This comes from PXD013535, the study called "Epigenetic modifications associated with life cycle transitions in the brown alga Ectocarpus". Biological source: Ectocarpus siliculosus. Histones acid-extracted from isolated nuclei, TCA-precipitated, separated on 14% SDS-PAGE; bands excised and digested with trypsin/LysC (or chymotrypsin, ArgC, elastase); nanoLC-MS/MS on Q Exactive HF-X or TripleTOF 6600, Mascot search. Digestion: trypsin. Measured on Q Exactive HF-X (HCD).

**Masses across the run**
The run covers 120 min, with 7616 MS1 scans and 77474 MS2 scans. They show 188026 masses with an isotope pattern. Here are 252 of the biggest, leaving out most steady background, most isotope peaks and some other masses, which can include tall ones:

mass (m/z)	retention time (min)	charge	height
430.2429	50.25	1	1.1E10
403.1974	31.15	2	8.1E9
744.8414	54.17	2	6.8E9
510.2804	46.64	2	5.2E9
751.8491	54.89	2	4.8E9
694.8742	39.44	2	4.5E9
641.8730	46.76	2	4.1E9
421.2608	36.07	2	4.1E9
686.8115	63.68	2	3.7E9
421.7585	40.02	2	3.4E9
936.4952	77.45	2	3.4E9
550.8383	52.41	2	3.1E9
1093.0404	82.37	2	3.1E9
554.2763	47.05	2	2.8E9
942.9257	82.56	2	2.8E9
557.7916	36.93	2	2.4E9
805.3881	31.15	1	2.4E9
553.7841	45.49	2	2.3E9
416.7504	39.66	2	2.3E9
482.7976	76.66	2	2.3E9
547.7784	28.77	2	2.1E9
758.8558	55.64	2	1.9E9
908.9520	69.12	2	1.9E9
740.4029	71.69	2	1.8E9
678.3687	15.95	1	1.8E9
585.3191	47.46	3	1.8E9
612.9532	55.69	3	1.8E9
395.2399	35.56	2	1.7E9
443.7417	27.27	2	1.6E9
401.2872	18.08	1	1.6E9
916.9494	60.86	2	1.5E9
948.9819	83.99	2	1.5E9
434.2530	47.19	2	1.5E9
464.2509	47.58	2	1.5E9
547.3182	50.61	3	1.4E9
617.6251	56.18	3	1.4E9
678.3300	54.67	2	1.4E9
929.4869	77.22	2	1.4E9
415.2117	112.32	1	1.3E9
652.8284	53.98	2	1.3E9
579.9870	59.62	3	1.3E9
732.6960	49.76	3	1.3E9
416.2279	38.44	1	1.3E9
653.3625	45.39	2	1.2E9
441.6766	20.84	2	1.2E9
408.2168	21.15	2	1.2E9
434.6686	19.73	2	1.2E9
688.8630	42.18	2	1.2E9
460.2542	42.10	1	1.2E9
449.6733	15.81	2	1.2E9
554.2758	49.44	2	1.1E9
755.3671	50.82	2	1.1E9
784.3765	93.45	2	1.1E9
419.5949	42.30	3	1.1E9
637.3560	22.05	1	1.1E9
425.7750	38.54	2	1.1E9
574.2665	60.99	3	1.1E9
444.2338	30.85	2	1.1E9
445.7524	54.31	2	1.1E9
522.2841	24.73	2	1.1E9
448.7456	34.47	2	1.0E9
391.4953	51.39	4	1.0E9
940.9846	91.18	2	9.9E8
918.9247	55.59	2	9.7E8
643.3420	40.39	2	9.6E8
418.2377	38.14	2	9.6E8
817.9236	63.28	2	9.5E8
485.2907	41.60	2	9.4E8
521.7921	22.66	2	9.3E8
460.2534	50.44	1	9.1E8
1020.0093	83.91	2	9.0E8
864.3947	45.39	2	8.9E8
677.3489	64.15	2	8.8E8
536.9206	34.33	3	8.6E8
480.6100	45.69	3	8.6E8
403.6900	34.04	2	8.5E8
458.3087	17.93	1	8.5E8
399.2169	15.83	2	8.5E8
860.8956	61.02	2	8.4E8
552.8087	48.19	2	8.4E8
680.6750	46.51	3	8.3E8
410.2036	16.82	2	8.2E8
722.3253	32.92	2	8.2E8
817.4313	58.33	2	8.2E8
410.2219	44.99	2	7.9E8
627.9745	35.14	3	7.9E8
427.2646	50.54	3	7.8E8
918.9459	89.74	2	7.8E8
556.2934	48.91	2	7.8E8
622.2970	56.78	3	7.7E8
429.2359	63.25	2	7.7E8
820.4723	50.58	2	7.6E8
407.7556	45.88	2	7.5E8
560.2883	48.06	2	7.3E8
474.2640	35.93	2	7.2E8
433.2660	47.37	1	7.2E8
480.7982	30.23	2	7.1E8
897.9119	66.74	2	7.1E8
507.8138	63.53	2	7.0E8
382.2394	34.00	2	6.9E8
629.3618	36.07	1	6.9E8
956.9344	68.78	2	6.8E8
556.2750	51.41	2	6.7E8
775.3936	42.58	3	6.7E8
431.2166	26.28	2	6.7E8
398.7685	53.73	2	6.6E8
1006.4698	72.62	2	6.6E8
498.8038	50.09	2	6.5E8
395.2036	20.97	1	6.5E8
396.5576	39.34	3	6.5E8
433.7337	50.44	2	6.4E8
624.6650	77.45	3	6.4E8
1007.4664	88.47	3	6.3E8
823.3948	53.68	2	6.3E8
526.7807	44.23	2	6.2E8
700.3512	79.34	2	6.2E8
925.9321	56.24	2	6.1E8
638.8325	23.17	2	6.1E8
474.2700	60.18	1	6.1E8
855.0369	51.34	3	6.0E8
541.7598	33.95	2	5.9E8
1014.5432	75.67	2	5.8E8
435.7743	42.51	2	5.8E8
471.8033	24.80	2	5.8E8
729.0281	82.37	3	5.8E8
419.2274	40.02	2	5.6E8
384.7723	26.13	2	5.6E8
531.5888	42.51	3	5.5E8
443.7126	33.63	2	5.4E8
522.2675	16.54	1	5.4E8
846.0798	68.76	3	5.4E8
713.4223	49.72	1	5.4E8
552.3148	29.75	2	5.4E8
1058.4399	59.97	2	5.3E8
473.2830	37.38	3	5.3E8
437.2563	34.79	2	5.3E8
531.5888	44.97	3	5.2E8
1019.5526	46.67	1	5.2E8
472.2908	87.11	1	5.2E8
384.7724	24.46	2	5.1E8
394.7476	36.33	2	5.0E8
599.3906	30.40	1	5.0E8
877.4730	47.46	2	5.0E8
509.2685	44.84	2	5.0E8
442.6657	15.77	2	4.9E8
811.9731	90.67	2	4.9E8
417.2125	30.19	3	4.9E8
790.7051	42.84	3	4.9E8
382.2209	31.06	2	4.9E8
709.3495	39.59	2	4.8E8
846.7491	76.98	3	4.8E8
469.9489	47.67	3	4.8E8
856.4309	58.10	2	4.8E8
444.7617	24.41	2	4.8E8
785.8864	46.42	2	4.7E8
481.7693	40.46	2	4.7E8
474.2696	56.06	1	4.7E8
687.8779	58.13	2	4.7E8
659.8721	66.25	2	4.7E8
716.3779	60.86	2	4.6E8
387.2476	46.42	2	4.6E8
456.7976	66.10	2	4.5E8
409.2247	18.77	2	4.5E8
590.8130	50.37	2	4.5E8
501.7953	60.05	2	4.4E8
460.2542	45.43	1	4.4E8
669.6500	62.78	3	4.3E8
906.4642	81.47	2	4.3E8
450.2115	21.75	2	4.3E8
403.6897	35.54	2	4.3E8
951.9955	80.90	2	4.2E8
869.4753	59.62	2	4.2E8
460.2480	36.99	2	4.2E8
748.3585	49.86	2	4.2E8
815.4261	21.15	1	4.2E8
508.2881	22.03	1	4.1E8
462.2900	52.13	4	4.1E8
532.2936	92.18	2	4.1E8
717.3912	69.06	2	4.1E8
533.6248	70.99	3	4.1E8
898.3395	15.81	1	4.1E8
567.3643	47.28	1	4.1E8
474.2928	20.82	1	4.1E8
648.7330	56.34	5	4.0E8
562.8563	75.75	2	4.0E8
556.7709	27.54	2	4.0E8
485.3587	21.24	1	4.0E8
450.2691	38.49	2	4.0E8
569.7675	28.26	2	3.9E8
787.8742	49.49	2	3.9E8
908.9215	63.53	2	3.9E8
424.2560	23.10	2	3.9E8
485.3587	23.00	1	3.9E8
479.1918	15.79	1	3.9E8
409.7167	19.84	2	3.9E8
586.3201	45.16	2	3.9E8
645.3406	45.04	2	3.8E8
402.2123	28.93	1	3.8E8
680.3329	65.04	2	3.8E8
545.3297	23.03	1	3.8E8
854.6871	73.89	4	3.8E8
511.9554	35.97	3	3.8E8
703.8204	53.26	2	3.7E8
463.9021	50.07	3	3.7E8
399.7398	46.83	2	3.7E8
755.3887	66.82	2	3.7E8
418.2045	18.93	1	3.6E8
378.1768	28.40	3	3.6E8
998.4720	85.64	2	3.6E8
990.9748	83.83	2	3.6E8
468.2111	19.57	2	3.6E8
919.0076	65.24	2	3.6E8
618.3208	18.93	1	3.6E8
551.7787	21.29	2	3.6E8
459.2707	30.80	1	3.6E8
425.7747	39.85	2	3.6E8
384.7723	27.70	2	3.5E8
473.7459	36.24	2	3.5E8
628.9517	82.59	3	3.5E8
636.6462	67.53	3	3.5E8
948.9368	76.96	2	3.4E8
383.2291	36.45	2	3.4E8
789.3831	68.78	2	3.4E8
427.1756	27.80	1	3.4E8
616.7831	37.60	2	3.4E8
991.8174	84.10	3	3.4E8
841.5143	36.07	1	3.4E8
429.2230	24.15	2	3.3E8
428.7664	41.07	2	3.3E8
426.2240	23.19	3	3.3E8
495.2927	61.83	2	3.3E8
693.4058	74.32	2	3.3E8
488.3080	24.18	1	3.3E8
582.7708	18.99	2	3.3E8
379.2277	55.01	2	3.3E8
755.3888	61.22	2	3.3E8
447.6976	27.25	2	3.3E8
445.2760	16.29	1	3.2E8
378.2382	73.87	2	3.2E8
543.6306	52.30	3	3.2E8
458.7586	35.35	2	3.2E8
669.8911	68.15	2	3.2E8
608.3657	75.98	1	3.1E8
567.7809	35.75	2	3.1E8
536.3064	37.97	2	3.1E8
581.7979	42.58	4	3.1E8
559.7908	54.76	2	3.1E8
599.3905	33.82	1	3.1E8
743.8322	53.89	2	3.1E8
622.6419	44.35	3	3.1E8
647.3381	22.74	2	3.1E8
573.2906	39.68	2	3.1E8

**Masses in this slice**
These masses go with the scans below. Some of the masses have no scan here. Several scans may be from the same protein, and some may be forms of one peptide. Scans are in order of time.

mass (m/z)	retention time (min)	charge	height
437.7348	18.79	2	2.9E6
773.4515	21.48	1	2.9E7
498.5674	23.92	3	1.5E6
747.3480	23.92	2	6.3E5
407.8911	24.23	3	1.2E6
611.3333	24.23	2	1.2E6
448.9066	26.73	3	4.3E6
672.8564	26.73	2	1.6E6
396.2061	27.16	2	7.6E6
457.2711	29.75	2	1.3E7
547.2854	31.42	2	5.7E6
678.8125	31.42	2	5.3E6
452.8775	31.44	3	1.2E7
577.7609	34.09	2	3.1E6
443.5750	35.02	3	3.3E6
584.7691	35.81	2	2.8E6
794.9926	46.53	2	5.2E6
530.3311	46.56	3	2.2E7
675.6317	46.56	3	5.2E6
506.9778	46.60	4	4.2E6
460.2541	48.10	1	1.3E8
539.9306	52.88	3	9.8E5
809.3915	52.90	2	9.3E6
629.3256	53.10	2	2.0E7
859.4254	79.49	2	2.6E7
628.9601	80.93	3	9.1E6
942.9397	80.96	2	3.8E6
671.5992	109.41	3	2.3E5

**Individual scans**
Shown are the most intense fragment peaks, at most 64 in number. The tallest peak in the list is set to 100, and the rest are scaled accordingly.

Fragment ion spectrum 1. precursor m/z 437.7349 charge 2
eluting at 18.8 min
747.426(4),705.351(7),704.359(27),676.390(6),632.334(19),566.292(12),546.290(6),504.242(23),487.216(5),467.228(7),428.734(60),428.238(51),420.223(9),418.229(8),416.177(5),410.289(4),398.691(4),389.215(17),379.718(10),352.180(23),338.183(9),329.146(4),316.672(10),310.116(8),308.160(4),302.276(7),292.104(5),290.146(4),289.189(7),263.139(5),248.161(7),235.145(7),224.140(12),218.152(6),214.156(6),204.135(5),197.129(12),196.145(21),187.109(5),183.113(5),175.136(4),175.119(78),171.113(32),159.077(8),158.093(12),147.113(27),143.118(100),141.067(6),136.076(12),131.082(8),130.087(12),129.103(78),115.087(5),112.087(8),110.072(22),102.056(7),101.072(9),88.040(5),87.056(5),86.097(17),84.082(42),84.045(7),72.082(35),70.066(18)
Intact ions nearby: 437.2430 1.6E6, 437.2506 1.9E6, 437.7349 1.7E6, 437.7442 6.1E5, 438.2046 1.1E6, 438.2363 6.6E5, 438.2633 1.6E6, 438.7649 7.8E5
ID: [Acetyl]-KLSDVDR
Confidence in the match: fair, 75%
What each peak is: 175.119 (y1+), 290.146 (y2+), 389.215 (y3+), 504.242 (y4+), 704.359 (y6+), 171.113 (b1+), 158.093 (y1-NH3+), 487.216 (y4-NH3+), 143.118 (a1+), 428.734 (prec-H2O++), 72.082 (immonium V), 84.082 (immonium K-NH3), 86.097 (immonium L/I), 88.040 (immonium D), 112.087 (immonium R-NH3)

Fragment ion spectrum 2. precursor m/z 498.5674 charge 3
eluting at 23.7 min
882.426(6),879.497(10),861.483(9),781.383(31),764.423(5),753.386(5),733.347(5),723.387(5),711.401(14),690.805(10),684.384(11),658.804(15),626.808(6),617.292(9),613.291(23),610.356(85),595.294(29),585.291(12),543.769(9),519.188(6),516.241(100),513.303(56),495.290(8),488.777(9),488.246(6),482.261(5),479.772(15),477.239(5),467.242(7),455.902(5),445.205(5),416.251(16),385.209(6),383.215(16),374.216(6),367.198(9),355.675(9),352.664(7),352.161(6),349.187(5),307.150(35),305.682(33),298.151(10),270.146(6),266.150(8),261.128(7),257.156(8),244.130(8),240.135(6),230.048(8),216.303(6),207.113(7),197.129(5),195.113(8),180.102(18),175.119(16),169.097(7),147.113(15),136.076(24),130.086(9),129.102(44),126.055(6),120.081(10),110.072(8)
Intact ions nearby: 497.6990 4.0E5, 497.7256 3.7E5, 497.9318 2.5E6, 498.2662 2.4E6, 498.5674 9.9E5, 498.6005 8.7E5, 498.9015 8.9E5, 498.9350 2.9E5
ID: IM[Oxidation]M[Oxidation]SFEKPDHAR
Confidence in the match: good, 90%
What each peak is: 175.119 (y1+), 383.215 (y3+), 595.294 (y5+), 298.151 (y5++), 723.387 (y6+), 543.769 (y9++), 617.292 (y10++), 690.805 (y11++), 261.128 (b2+), 585.291 (y10-CH4SO++), 658.804 (y11-CH4SO++), 197.129 (b2-CH4SO+), 110.072 (immonium H), 120.081 (immonium F)
Likely interfering peptide: KDSGGAPPATPPPATK (3+), giving 147.113 (y1+), 244.130 (b2+), 416.251 (y4+), 445.205 (b5+), 513.303 (y5+), 516.241 (b6+), 610.356 (y6+), 613.291 (b7+), 711.401 (y7+), 781.383 (b9+), 879.497 (y9+), 882.426 (b10+)

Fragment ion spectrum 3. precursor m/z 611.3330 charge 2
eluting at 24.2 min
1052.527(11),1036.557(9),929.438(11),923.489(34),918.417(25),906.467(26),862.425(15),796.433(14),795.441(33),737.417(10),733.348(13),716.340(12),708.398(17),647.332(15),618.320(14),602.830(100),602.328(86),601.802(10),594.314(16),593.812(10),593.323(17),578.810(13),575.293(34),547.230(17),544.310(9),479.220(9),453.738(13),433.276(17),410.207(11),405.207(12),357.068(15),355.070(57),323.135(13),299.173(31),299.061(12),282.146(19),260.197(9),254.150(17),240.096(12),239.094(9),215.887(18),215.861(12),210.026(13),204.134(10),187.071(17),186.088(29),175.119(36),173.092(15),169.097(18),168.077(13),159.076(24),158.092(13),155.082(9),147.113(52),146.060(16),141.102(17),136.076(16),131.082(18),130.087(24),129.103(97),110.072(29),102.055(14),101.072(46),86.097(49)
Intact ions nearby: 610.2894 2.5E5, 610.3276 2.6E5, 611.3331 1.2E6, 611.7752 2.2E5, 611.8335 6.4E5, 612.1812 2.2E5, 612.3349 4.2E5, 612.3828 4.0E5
ID: QGIQSFQGTKK
Confidence in the match: firm, 99%
What each peak is: 147.113 (y1+), 433.276 (y4+), 708.398 (y6+), 795.441 (y7+), 923.489 (y8+), 186.088 (b2+), 299.173 (b3+), 129.103 (y1-H2O+), 130.087 (y1-NH3+), 544.310 (y5-NH3+), 906.467 (y8-NH3+), 453.738 (y8-NH3++), 168.077 (b2-H2O+), 282.146 (b3-NH3+), 410.207 (b4-NH3+), 929.438 (b9-H2O+), 101.072 (a1+), 158.092 (a2+), 602.328 (prec-H2O++), 602.830 (prec-NH3++), 131.082 (internal GT-CO), 159.076 (internal GT), 86.097 (immonium L/I)

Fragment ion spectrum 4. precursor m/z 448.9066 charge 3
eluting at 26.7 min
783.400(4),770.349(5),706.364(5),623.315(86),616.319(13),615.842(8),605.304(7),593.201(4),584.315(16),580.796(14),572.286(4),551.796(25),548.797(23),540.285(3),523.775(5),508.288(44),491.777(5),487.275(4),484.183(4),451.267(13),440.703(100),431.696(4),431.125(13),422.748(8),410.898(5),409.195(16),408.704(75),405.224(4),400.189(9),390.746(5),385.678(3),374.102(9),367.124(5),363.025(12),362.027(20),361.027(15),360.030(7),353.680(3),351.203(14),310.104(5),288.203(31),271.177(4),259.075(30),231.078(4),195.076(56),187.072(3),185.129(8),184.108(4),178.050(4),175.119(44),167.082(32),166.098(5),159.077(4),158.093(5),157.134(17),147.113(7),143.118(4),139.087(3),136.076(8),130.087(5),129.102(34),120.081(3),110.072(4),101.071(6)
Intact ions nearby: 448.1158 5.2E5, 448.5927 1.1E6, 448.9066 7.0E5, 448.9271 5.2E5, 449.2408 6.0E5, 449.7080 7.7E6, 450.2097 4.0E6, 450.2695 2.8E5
ID: LANSDVM[Oxidation]GRPIR
Confidence in the match: firm, 99%
What each peak is: 175.119 (y1+), 288.203 (y2+), 422.748 (y7++), 523.775 (y9++), 580.796 (y10++), 616.319 (y11++), 185.129 (b2+), 158.093 (y1-NH3+), 390.746 (y7-CH4SO++), 491.777 (y9-CH4SO++), 548.797 (y10-CH4SO++), 572.286 (y10-NH3++), 584.315 (y11-CH4SO++), 157.134 (a2+), 271.177 (a3+)

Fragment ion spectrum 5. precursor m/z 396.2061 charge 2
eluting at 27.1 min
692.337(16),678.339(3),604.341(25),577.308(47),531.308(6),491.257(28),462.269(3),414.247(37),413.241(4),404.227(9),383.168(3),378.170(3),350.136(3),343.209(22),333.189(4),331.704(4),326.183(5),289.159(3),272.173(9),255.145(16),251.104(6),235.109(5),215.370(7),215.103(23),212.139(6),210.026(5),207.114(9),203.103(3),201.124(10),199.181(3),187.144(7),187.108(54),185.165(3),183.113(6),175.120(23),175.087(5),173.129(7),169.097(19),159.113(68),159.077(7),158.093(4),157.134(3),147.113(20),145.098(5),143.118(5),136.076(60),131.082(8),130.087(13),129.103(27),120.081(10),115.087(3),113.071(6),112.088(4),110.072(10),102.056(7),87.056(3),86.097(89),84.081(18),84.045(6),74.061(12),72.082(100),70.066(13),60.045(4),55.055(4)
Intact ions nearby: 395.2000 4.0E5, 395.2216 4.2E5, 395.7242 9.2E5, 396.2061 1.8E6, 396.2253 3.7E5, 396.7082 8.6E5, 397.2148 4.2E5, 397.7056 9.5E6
ID: VDYAAPR
Confidence in the match: firm, 99%
What each peak is: 175.120 (y1+), 272.173 (y2+), 343.209 (y3+), 414.247 (y4+), 577.308 (y5+), 289.159 (y5++), 692.337 (y6+), 215.103 (b2+), 378.170 (b3+), 158.093 (y1-NH3+), 255.145 (y2-NH3+), 326.183 (y3-NH3+), 187.108 (a2+), 169.097 (internal AP), 207.114 (internal YA-CO), 235.109 (internal YA), 350.136 (internal DYA), 70.066 (immonium P), 72.082 (immonium V), 112.088 (immonium R-NH3), 136.076 (immonium Y)

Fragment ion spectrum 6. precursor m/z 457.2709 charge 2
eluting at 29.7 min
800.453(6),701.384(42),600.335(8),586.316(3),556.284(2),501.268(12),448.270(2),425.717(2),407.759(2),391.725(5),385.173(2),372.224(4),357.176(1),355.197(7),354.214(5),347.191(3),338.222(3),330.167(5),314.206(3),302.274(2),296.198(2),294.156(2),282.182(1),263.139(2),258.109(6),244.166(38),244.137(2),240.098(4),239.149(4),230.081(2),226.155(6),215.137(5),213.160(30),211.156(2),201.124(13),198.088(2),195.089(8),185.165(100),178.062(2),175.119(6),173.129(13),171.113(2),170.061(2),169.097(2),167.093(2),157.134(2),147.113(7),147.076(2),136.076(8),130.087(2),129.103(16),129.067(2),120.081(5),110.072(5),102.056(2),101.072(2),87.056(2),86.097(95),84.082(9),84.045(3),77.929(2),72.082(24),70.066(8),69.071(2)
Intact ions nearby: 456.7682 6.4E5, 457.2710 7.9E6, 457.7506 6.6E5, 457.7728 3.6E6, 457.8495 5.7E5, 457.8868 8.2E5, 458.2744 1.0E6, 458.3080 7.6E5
ID: IVTVEQPK
Confidence in the match: firm, 99%
What each peak is: 147.113 (y1+), 244.166 (y2+), 372.224 (y3+), 501.268 (y4+), 600.335 (y5+), 701.384 (y6+), 800.453 (y7+), 213.160 (b2+), 314.206 (b3+), 129.103 (y1-H2O+), 130.087 (y1-NH3+), 226.155 (y2-H2O+), 354.214 (y3-H2O+), 355.197 (y3-NH3+), 391.725 (y7-H2O++), 296.198 (b3-H2O+), 185.165 (a2+), 448.270 (prec-H2O++), 173.129 (internal VT-CO), 201.124 (internal VT), 240.098 (internal EQ-H2O), 258.109 (internal EQ), 330.167 (internal TVE), 357.176 (internal VEQ), 70.066 (immonium P), 72.082 (immonium V), 84.045 (immonium E-H2O), 84.082 (immonium K-NH3), 86.097 (immonium L/I), 101.072 (immonium Q), 102.056 (immonium E)

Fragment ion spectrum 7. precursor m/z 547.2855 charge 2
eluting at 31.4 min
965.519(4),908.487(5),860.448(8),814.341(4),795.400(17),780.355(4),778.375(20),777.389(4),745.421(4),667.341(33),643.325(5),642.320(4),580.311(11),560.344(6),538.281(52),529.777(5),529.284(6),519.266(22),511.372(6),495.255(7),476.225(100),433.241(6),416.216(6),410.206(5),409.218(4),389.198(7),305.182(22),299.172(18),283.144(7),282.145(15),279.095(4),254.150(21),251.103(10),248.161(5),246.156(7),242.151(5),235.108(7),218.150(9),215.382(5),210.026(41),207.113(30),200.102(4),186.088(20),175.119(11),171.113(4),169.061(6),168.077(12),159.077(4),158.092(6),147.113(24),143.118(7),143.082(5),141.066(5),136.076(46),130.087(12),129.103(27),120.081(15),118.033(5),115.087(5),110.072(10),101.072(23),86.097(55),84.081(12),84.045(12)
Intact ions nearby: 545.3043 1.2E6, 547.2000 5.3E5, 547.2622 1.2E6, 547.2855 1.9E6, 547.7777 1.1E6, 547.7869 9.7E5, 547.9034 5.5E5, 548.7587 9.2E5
Against scan 3, this peptide measures about 128.10 Da lighter. Shared peaks include that scan's b2+, b3+ and y1+. Shifted by that mass: that scan's y4+ to 305.182 (y3+ here), y6+ to 580.311 (y5+ here), y7+ to 667.341 (y6+ here), y8+ to 795.400 (y7+ here).
ID: QGIQSFQGTK
Confidence in the match: firm, 99%
What each peak is: 147.113 (y1+), 248.161 (y2+), 305.182 (y3+), 433.241 (y4+), 580.311 (y5+), 667.341 (y6+), 795.400 (y7+), 908.487 (y8+), 186.088 (b2+), 299.172 (b3+), 129.103 (y1-H2O+), 130.087 (y1-NH3+), 416.216 (y4-NH3+), 777.389 (y7-H2O+), 778.375 (y7-NH3+), 389.198 (y7-H2O++), 168.077 (b2-H2O+), 169.061 (b2-NH3+), 282.145 (b3-NH3+), 409.218 (b4-H2O+), 410.206 (b4-NH3+), 643.325 (b6-H2O+), 101.072 (a1+), 158.092 (a2+), 538.281 (prec-H2O++), 141.066 (internal GT-H2O), 143.118 (internal GI-CO), 159.077 (internal GT), 171.113 (internal GI), 207.113 (internal SF-CO), 235.108 (internal SF), 242.151 (internal IQ), 84.045 (immonium Q-NH3), 84.081 (immonium K-NH3), 86.097 (immonium L/I), 120.081 (immonium F)

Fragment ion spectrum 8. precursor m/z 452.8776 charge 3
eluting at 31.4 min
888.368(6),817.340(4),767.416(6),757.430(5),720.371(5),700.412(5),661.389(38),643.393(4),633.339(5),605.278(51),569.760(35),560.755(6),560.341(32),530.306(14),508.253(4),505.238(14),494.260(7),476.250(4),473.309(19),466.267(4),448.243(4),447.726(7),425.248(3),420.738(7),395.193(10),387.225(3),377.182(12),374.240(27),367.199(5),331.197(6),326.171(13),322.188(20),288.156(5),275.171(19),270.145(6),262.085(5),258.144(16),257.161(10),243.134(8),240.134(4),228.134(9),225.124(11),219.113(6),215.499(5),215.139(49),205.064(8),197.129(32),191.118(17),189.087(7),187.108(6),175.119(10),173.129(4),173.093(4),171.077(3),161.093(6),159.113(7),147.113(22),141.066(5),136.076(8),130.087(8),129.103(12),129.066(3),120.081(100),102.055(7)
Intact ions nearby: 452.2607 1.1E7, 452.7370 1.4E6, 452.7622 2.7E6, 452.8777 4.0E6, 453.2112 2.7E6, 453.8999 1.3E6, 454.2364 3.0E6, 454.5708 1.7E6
ID: FAEDRETGEFR
Confidence in the match: firm, 99%
What each peak is: 175.119 (y1+), 322.188 (y2+), 508.253 (y4+), 447.726 (y7++), 505.238 (y8++), 569.760 (y9++), 605.278 (y10++), 219.113 (b2+), 560.755 (y9-H2O++), 191.118 (a2+), 102.055 (immonium E), 120.081 (immonium F)

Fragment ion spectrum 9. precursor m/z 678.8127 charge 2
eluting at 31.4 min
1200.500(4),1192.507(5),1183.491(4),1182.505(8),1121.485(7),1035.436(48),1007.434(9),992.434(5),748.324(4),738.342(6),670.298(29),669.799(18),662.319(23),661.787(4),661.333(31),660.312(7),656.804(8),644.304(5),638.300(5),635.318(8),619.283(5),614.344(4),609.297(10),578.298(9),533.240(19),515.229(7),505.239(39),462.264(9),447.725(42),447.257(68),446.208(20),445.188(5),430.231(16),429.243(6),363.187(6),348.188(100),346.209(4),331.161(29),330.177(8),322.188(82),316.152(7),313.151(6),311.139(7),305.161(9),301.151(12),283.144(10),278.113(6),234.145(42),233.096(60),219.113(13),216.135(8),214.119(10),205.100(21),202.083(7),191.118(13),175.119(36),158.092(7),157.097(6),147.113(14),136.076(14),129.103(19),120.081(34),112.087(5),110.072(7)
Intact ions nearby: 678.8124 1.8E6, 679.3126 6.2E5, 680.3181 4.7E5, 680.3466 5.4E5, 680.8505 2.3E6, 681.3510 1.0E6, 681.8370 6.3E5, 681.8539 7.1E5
The same neutral mass as scan 8, at another charge and at about the same time. Recurring here: that scan's b2+, y1+, y2+, y7++ and y8++.
ID: FAEDRETGEFR
Confidence in the match: firm, 99%
What each peak is: 175.119 (y1+), 322.188 (y2+), 609.297 (y5+), 738.342 (y6+), 447.725 (y7++), 505.239 (y8++), 219.113 (b2+), 619.283 (b5+), 748.324 (b6+), 1035.436 (b9+), 1182.505 (b10+), 158.092 (y1-NH3+), 305.161 (y2-NH3+), 992.434 (y8-NH3+), 1121.485 (y9-NH3+), 445.188 (b8-NH3++), 191.118 (a2+), 670.298 (prec-NH3++), 112.087 (immonium R-NH3), 120.081 (immonium F)

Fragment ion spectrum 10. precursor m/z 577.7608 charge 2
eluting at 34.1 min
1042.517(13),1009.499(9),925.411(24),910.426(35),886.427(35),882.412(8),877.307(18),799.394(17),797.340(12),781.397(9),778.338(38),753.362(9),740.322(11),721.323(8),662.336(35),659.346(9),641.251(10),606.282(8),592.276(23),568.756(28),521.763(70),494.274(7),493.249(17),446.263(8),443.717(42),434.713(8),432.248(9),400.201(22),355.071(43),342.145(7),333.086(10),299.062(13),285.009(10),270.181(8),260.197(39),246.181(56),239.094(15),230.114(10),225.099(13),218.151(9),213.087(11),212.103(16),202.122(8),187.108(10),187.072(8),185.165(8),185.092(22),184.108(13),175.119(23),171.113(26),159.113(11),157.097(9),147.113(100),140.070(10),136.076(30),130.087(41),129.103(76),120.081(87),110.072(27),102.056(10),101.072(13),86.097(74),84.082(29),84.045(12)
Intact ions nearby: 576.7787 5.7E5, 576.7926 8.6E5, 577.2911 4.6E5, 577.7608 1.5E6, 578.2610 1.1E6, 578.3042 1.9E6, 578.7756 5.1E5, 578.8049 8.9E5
ID: QTFGEC[Carbamidomethyl]GDIK
Confidence in the match: firm, 99%
What each peak is: 147.113 (y1+), 260.197 (y2+), 432.248 (y4+), 592.276 (y5+), 721.323 (y6+), 778.338 (y7+), 925.411 (y8+), 230.114 (b2+), 129.103 (y1-H2O+), 130.087 (y1-NH3+), 212.103 (b2-H2O+), 213.087 (b2-NH3+), 101.072 (a1+), 202.122 (a2+), 568.756 (prec-H2O++), 333.086 (internal C[Carbamidomethyl]GD), 84.045 (immonium E-H2O), 84.082 (immonium K-NH3), 86.097 (immonium L/I), 102.056 (immonium E), 120.081 (immonium F)

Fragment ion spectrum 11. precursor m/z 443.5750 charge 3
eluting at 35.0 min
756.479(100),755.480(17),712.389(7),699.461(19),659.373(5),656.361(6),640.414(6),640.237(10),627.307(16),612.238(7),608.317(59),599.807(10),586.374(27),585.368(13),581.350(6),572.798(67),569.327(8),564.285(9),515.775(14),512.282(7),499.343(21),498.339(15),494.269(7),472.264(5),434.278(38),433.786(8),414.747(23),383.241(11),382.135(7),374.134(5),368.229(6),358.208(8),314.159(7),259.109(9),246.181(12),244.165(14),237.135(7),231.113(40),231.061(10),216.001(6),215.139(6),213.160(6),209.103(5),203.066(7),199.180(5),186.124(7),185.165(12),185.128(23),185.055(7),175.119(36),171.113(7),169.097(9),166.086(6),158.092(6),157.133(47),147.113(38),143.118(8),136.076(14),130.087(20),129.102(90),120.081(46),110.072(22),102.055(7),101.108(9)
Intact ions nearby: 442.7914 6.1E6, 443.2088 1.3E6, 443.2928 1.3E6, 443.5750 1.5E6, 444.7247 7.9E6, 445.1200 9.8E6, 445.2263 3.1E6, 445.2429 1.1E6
Relative to scan 4, the neutral mass is about 15.99 Da lighter. Shared peaks include scan 4's b2+ and y1+. Moved by the same mass, divided by the ion's charge: that scan's y7++ to 414.747, y9++ to 515.775, y10++ to 572.798, y11++ to 608.317.
ID: LANSDVMGRPIR
Confidence in the match: firm, 99%
What each peak is: 175.119 (y1+), 414.747 (y7++), 472.264 (y8++), 515.775 (y9++), 572.798 (y10++), 608.317 (y11++), 185.128 (b2+), 158.092 (y1-NH3+), 368.229 (y3-NH3+), 581.350 (y5-NH3+), 712.389 (y6-NH3+), 564.285 (y10-NH3++), 599.807 (y11-NH3++), 157.133 (a2+)

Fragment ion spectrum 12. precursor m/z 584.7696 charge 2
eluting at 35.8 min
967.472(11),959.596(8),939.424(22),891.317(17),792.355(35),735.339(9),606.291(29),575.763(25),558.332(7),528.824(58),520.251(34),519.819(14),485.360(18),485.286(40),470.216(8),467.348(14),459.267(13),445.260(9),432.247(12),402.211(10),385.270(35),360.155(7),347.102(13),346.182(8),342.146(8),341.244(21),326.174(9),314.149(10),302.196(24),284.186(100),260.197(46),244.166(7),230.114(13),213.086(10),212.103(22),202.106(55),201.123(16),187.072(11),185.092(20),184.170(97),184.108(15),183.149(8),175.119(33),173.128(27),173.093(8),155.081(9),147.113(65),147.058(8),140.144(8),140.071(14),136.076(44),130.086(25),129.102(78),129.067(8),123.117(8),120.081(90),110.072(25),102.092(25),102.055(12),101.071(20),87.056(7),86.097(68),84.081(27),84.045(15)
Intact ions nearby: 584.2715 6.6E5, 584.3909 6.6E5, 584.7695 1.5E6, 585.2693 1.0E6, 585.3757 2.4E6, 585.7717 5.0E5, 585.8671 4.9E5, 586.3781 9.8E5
Relative to scan 10, this peptide measures about 14.02 Da heavier. Recurring here: scan 10's b2+, y1+, y2+ and y4+. Moved by the same mass: that scan's y5+ to 606.291, y6+ to 735.339, y7+ to 792.355, y8+ to 939.424.
ID: QTFGEC[Propionamide]GDIK
Confidence in the match: good, 90%
What each peak is: 147.113 (y1+), 260.197 (y2+), 432.247 (y4+), 606.291 (y5+), 735.339 (y6+), 792.355 (y7+), 939.424 (y8+), 470.216 (y8++), 230.114 (b2+), 129.102 (y1-H2O+), 130.086 (y1-NH3+), 212.103 (b2-H2O+), 213.086 (b2-NH3+), 360.155 (b3-NH3+), 101.071 (a1+), 575.763 (prec-H2O++), 347.102 (internal C[Propionamide]GD), 84.045 (immonium E-H2O), 84.081 (immonium K-NH3), 86.097 (immonium L/I), 102.055 (immonium E), 120.081 (immonium F)

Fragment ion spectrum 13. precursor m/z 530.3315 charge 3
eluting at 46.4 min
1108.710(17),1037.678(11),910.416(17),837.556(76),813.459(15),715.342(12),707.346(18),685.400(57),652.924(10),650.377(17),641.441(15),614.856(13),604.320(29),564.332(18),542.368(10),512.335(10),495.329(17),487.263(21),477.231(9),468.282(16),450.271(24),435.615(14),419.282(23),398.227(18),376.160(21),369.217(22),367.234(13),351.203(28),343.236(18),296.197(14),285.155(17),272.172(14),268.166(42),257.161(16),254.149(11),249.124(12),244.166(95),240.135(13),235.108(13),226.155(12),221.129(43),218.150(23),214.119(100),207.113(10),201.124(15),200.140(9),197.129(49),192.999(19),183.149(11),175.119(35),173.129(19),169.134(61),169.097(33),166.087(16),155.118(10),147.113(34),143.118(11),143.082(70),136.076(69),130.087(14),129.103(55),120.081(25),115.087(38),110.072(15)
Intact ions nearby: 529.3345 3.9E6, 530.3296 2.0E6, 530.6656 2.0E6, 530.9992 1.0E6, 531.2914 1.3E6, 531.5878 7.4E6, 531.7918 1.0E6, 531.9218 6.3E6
ID: AAAAPVATVPVVAKPVK
Confidence in the match: good, 95%
What each peak is: 147.113 (y1+), 343.236 (y3+), 542.368 (y5+), 641.441 (y6+), 837.556 (y8+), 419.282 (y8++), 1037.678 (y10+), 1108.710 (y11+), 652.924 (y13++), 143.082 (b2+), 214.119 (b3+), 285.155 (b4+), 129.103 (y1-H2O+), 130.087 (y1-NH3+), 115.087 (a2+), 257.161 (a4+), 240.135 (internal AAP), 268.166 (internal APV), 296.197 (internal VPV), 367.234 (internal PVVA), 468.282 (internal PVATV), 495.329 (internal PVVAK)

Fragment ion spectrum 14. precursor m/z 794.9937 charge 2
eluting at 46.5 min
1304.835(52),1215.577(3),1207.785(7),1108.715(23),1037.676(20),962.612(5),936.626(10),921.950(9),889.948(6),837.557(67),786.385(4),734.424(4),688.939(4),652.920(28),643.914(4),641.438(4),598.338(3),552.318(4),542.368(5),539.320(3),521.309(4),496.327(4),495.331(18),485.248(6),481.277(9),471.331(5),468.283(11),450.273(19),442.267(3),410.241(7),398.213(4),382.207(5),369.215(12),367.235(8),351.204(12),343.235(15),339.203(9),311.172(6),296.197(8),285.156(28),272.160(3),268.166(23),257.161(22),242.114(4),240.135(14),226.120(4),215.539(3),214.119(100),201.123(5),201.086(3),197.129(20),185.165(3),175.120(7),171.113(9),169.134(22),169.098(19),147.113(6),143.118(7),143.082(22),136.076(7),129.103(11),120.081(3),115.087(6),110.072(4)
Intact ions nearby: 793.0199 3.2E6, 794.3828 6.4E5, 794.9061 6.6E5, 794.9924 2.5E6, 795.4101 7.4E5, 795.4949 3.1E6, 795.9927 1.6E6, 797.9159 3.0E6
Same neutral mass as scan 13, at another charge and at about the same time. The peaks in common include that scan's y1+, y3+, y5+, y6+, y8+, y10+, y11+ and y13++.
ID: AAAAPVATVPVVAKPVK
Confidence in the match: firm, 99%
What each peak is: 147.113 (y1+), 343.235 (y3+), 471.331 (y4+), 542.368 (y5+), 641.438 (y6+), 837.557 (y8+), 936.626 (y9+), 1037.676 (y10+), 1108.715 (y11+), 1207.785 (y12+), 1304.835 (y13+), 652.920 (y13++), 143.082 (b2+), 214.119 (b3+), 285.156 (b4+), 382.207 (b5+), 481.277 (b6+), 552.318 (b7+), 129.103 (y1-H2O+), 643.914 (y13-H2O++), 734.424 (b9-H2O+), 115.087 (a2+), 257.161 (a4+), 143.118 (internal VA-CO), 169.098 (internal AP), 169.134 (internal PV-CO), 171.113 (internal VA), 197.129 (internal PV), 201.123 (internal TV), 240.135 (internal AAP), 268.166 (internal APV), 272.160 (internal VAT), 296.197 (internal VPV), 311.172 (internal AAAP), 339.203 (internal AAPV), 367.235 (internal PVVA), 369.215 (internal PVAT), 468.283 (internal PVATV), 495.331 (internal PVVAK)

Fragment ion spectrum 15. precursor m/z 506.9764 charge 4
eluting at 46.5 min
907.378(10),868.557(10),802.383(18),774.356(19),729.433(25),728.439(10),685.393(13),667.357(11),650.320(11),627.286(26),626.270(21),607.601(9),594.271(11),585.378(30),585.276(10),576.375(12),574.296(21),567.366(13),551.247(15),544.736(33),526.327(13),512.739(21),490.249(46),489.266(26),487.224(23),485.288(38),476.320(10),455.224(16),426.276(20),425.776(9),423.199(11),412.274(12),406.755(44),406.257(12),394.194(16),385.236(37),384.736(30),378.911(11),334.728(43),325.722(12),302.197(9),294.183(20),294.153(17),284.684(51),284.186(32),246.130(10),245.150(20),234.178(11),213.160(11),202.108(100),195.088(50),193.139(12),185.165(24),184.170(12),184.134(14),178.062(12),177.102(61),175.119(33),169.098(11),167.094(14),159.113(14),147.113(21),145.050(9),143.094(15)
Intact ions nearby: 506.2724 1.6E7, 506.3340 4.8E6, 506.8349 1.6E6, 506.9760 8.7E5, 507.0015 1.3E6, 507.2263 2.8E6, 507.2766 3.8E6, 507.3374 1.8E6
ID: GFGHVEFYDGEHVDAAM[Oxidation]K
Confidence in the match: firm, 99%
What each peak is: 147.113 (y1+), 294.153 (y2+), 551.247 (y5+), 650.320 (y6+), 394.194 (y7++), 487.224 (y9++), 544.736 (y10++), 626.270 (y11++), 607.601 (y16+++), 627.286 (b6+), 774.356 (b7+), 455.224 (y9-CH4SO++), 512.739 (y10-CH4SO++), 594.271 (y11-CH4SO++), 177.102 (a2+)

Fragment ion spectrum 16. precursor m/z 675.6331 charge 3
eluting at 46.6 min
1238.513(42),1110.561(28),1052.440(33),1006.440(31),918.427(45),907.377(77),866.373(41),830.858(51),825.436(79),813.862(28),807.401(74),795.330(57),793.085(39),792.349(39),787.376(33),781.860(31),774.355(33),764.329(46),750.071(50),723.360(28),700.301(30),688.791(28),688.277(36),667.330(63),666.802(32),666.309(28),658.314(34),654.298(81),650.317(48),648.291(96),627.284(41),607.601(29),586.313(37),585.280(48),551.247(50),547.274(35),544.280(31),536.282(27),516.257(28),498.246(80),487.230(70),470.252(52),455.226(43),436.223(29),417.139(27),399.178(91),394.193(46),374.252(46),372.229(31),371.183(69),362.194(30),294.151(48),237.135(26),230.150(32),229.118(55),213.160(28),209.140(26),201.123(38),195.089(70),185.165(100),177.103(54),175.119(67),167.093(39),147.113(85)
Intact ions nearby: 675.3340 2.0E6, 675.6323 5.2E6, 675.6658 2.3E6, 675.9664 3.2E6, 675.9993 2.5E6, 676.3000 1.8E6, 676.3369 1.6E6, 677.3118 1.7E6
The same neutral mass as scan 15, in a different charge state and at about the same time. Shared peaks include that scan's b7+, y1+, y2+, y5+, y6+, y7++, y9++ and y16+++.
ID: GFGHVEFYDGEHVDAAM[Oxidation]K
Confidence in the match: firm, 99%
What each peak is: 147.113 (y1+), 294.151 (y2+), 436.223 (y4+), 551.247 (y5+), 650.317 (y6+), 787.376 (y7+), 394.193 (y7++), 487.230 (y9++), 764.329 (y13++), 813.862 (y14++), 607.601 (y16+++), 399.178 (b4+), 498.246 (b5+), 627.284 (b6+), 774.355 (b7+), 1052.440 (b9+), 1238.513 (b11+), 795.330 (b14++), 830.858 (b15++), 866.373 (b16++), 230.150 (y2-CH4SO+), 362.194 (y7-CH4SO++), 455.226 (y9-CH4SO++), 781.860 (y14-CH4SO++), 177.103 (a2+), 371.183 (a4+), 470.252 (a5+), 654.298 (prec-CH4SO+++)

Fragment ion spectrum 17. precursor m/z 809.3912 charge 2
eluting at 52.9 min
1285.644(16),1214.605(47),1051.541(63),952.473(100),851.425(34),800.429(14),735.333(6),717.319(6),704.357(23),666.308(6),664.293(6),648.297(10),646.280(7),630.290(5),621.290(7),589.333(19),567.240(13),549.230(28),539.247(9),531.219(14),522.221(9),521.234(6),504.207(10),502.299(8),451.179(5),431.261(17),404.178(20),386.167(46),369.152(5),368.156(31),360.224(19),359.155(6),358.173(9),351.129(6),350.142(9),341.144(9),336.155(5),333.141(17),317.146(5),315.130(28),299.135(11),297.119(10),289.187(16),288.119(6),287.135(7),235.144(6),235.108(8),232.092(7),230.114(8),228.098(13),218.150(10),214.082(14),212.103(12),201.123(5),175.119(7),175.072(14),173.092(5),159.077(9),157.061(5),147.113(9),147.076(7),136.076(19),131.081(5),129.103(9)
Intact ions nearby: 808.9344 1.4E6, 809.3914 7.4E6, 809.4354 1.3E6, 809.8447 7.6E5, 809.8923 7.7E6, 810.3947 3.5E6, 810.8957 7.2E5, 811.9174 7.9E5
ID: SSGTAYVTFDSAAAAAK
Confidence in the match: firm, 99%
What each peak is: 147.113 (y1+), 218.150 (y2+), 289.187 (y3+), 360.224 (y4+), 431.261 (y5+), 502.299 (y6+), 589.333 (y7+), 704.357 (y8+), 851.425 (y9+), 952.473 (y10+), 1051.541 (y11+), 1214.605 (y12+), 1285.644 (y13+), 175.072 (b2+), 232.092 (b3+), 333.141 (b4+), 404.178 (b5+), 567.240 (b6+), 666.308 (b7+), 129.103 (y1-H2O+), 201.123 (y2-NH3+), 157.061 (b2-H2O+), 214.082 (b3-H2O+), 315.130 (b4-H2O+), 386.167 (b5-H2O+), 549.230 (b6-H2O+), 648.297 (b7-H2O+), 147.076 (a2+), 539.247 (a6+), 131.081 (internal GT-CO), 159.077 (internal GT), 173.092 (internal TA), 212.103 (internal GTA-H2O), 230.114 (internal GTA), 235.108 (internal AY), 317.146 (internal SGTA), 336.155 (internal TAY), 451.179 (internal TFDS), 136.076 (immonium Y)

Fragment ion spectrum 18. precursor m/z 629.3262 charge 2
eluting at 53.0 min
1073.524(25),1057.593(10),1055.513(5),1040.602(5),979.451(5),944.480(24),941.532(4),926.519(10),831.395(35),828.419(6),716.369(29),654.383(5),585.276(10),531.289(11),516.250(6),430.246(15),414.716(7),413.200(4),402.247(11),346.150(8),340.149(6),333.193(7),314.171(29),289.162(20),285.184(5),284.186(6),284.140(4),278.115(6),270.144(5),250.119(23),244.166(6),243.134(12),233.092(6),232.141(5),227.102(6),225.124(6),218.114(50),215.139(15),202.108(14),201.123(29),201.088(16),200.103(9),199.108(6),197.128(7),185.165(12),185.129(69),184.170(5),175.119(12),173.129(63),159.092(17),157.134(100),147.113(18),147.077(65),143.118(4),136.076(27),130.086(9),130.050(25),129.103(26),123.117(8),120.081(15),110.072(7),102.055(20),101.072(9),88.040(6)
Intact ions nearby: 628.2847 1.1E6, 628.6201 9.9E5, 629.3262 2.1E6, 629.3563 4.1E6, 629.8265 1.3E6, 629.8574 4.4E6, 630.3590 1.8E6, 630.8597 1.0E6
ID: AIELDGQELGGR
Confidence in the match: firm, 99%
What each peak is: 175.119 (y1+), 232.141 (y2+), 289.162 (y3+), 402.247 (y4+), 531.289 (y5+), 716.369 (y7+), 831.395 (y8+), 944.480 (y9+), 1073.524 (y10+), 185.129 (b2+), 314.171 (b3+), 1055.513 (y10-H2O+), 157.134 (a2+), 88.040 (immonium D), 101.072 (immonium Q), 102.055 (immonium E)

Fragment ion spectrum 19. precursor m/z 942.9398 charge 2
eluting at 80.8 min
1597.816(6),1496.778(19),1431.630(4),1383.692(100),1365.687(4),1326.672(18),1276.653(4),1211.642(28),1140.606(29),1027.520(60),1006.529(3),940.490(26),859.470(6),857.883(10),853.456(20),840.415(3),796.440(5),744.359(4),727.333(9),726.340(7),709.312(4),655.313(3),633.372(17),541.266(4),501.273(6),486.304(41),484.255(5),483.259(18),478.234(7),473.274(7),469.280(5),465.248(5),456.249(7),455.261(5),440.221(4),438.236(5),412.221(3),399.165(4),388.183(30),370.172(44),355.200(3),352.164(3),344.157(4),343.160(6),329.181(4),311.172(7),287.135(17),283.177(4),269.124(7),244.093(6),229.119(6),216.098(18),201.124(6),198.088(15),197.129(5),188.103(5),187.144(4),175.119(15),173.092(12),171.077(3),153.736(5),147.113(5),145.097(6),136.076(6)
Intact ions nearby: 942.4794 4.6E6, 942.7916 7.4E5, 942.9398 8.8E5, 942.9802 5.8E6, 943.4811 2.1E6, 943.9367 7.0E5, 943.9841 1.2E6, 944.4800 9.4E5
ID: GLPWDTSDDDVKDFFK
Confidence in the match: tentative, 60%
What each peak is: 147.113 (y1+), 1431.630 (y12+), 857.883 (y14++)
Likely interfering peptide: TANTIGDALSSGYFPTLR (2+), giving 173.092 (b2+), 175.119 (y1+), 287.135 (b3+), 388.183 (b4+), 486.304 (y4+), 633.372 (y5+), 796.440 (y6+), 853.456 (y7+), 940.490 (y8+), 1027.520 (y9+), 1140.606 (y10+), 1211.642 (y11+), 1326.672 (y12+), 1383.692 (y13+), 1496.778 (y14+), 1597.816 (y15+)

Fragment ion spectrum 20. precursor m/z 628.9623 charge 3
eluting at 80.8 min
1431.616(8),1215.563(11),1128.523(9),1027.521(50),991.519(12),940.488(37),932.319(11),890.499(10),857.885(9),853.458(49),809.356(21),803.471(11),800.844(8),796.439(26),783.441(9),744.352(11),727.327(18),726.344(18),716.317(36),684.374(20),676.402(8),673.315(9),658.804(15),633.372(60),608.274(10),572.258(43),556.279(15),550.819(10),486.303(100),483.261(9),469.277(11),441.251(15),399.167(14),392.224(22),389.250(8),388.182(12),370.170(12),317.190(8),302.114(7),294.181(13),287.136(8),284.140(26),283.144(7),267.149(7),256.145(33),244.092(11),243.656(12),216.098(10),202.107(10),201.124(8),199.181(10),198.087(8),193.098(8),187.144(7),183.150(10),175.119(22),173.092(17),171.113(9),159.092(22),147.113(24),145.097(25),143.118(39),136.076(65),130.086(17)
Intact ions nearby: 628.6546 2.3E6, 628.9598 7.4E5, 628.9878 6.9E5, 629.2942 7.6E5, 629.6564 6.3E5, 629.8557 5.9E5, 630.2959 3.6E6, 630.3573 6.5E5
ID: GLPWDTSDDDVKDFFK
Confidence in the match: firm, 99%
What each peak is: 147.113 (y1+), 294.181 (y2+), 441.251 (y3+), 556.279 (y4+), 684.374 (y5+), 783.441 (y6+), 392.224 (y6++), 1128.523 (y9+), 1215.563 (y10+), 608.274 (y10++), 658.804 (y11++), 1431.616 (y12+), 716.317 (y12++), 809.356 (y13++), 857.885 (y14++), 572.258 (y14+++), 171.113 (b2+), 130.086 (y1-NH3+), 800.844 (y13-NH3++), 143.118 (a2+), 399.167 (internal PWD), 159.092 (immonium W)
Likely interfering peptide: TANTIGDALSSGYFPTLR (3+), giving 173.092 (b2+), 175.119 (y1+), 287.136 (b3+), 388.182 (b4+), 389.250 (y3+), 486.303 (y4+), 633.372 (y5+), 673.315 (b7+), 744.352 (b8+), 796.439 (y6+), 853.458 (y7+), 940.488 (y8+), 1027.521 (y9+)

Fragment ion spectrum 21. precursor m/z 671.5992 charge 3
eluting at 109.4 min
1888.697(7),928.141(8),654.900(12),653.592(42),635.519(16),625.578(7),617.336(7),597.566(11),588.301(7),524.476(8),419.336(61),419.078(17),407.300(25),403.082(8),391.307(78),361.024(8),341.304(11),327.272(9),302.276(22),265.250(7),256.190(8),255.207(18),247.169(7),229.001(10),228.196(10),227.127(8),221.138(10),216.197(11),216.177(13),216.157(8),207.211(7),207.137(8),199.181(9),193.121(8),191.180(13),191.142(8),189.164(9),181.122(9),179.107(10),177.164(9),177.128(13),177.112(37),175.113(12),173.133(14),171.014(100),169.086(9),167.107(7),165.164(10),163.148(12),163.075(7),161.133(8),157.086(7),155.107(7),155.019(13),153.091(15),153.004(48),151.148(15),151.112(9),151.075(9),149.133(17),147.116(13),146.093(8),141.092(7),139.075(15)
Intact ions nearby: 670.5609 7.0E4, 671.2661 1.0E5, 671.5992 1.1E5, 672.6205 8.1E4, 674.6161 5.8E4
ID: unknown

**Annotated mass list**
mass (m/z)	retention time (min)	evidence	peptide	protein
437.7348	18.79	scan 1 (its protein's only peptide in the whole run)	[Acetyl]-KLSDVDR (uncertain)	Uncharacterized protein (D8LBZ0), if the peptide is right (rests on one peptide)
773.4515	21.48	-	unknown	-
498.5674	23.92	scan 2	IM[Oxidation]M[Oxidation]SFEKPDHAR	Protein for assembly of pre-ribosomal particles containing 18S rRNA (D8LF99)
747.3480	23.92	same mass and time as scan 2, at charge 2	IM[Oxidation]M[Oxidation]SFEKPDHAR	Protein for assembly of pre-ribosomal particles containing 18S rRNA (D8LF99)
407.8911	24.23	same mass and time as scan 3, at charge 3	QGIQSFQGTKK	Protein for assembly of pre-ribosomal particles containing 18S rRNA (D8LF99)
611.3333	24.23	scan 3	QGIQSFQGTKK	Protein for assembly of pre-ribosomal particles containing 18S rRNA (D8LF99)
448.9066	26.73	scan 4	LANSDVM[Oxidation]GRPIR	Protein for assembly of pre-ribosomal particles containing 18S rRNA (D8LF99)
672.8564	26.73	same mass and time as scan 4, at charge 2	LANSDVM[Oxidation]GRPIR	Protein for assembly of pre-ribosomal particles containing 18S rRNA (D8LF99)
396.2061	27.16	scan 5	VDYAAPR	Protein for assembly of pre-ribosomal particles containing 18S rRNA (D8LF99)
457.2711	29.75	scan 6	IVTVEQPK	Protein for assembly of pre-ribosomal particles containing 18S rRNA (D8LF99)
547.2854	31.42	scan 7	QGIQSFQGTK	Protein for assembly of pre-ribosomal particles containing 18S rRNA (D8LF99)
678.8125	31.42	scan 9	FAEDRETGEFR	Protein for assembly of pre-ribosomal particles containing 18S rRNA (D8LF99)
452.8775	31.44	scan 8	FAEDRETGEFR	Protein for assembly of pre-ribosomal particles containing 18S rRNA (D8LF99)
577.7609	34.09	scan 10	QTFGEC[Carbamidomethyl]GDIK	Protein for assembly of pre-ribosomal particles containing 18S rRNA (D8LF99)
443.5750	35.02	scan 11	LANSDVMGRPIR	Protein for assembly of pre-ribosomal particles containing 18S rRNA (D8LF99)
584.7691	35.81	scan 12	QTFGEC[Propionamide]GDIK	Protein for assembly of pre-ribosomal particles containing 18S rRNA (D8LF99)
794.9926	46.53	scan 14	AAAAPVATVPVVAKPVK	Protein for assembly of pre-ribosomal particles containing 18S rRNA (D8LF99)
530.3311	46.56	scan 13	AAAAPVATVPVVAKPVK	Protein for assembly of pre-ribosomal particles containing 18S rRNA (D8LF99)
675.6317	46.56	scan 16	GFGHVEFYDGEHVDAAM[Oxidation]K	Protein for assembly of pre-ribosomal particles containing 18S rRNA (D8LF99)
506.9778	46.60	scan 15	GFGHVEFYDGEHVDAAM[Oxidation]K	Protein for assembly of pre-ribosomal particles containing 18S rRNA (D8LF99)
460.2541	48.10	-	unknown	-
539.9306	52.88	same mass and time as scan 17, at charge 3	SSGTAYVTFDSAAAAAK	Protein for assembly of pre-ribosomal particles containing 18S rRNA (D8LF99)
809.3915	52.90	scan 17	SSGTAYVTFDSAAAAAK	Protein for assembly of pre-ribosomal particles containing 18S rRNA (D8LF99)
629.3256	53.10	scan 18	AIELDGQELGGR	Protein for assembly of pre-ribosomal particles containing 18S rRNA (D8LF99)
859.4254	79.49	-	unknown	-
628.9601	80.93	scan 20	GLPWDTSDDDVKDFFK	Protein for assembly of pre-ribosomal particles containing 18S rRNA (D8LF99)
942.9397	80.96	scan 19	GLPWDTSDDDVKDFFK (uncertain)	Protein for assembly of pre-ribosomal particles containing 18S rRNA (D8LF99), if the peptide is right
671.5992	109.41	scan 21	unknown	-

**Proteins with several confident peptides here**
- Scans 2, 3, 4, 5, 6, 7, 8, 9, 10, 11, 12, 13, 14, 15, 16, 17, 18 and 20: 13 peptides of Protein for assembly of pre-ribosomal particles containing 18S rRNA (Esi_0145_0036, D8LF99). These scans cover residues 24-40, 288-303, 308-315, 321-349, 353-364, 394-403, 407-454 and 504-514 of its 517 residues. Scan 19 may belong here too.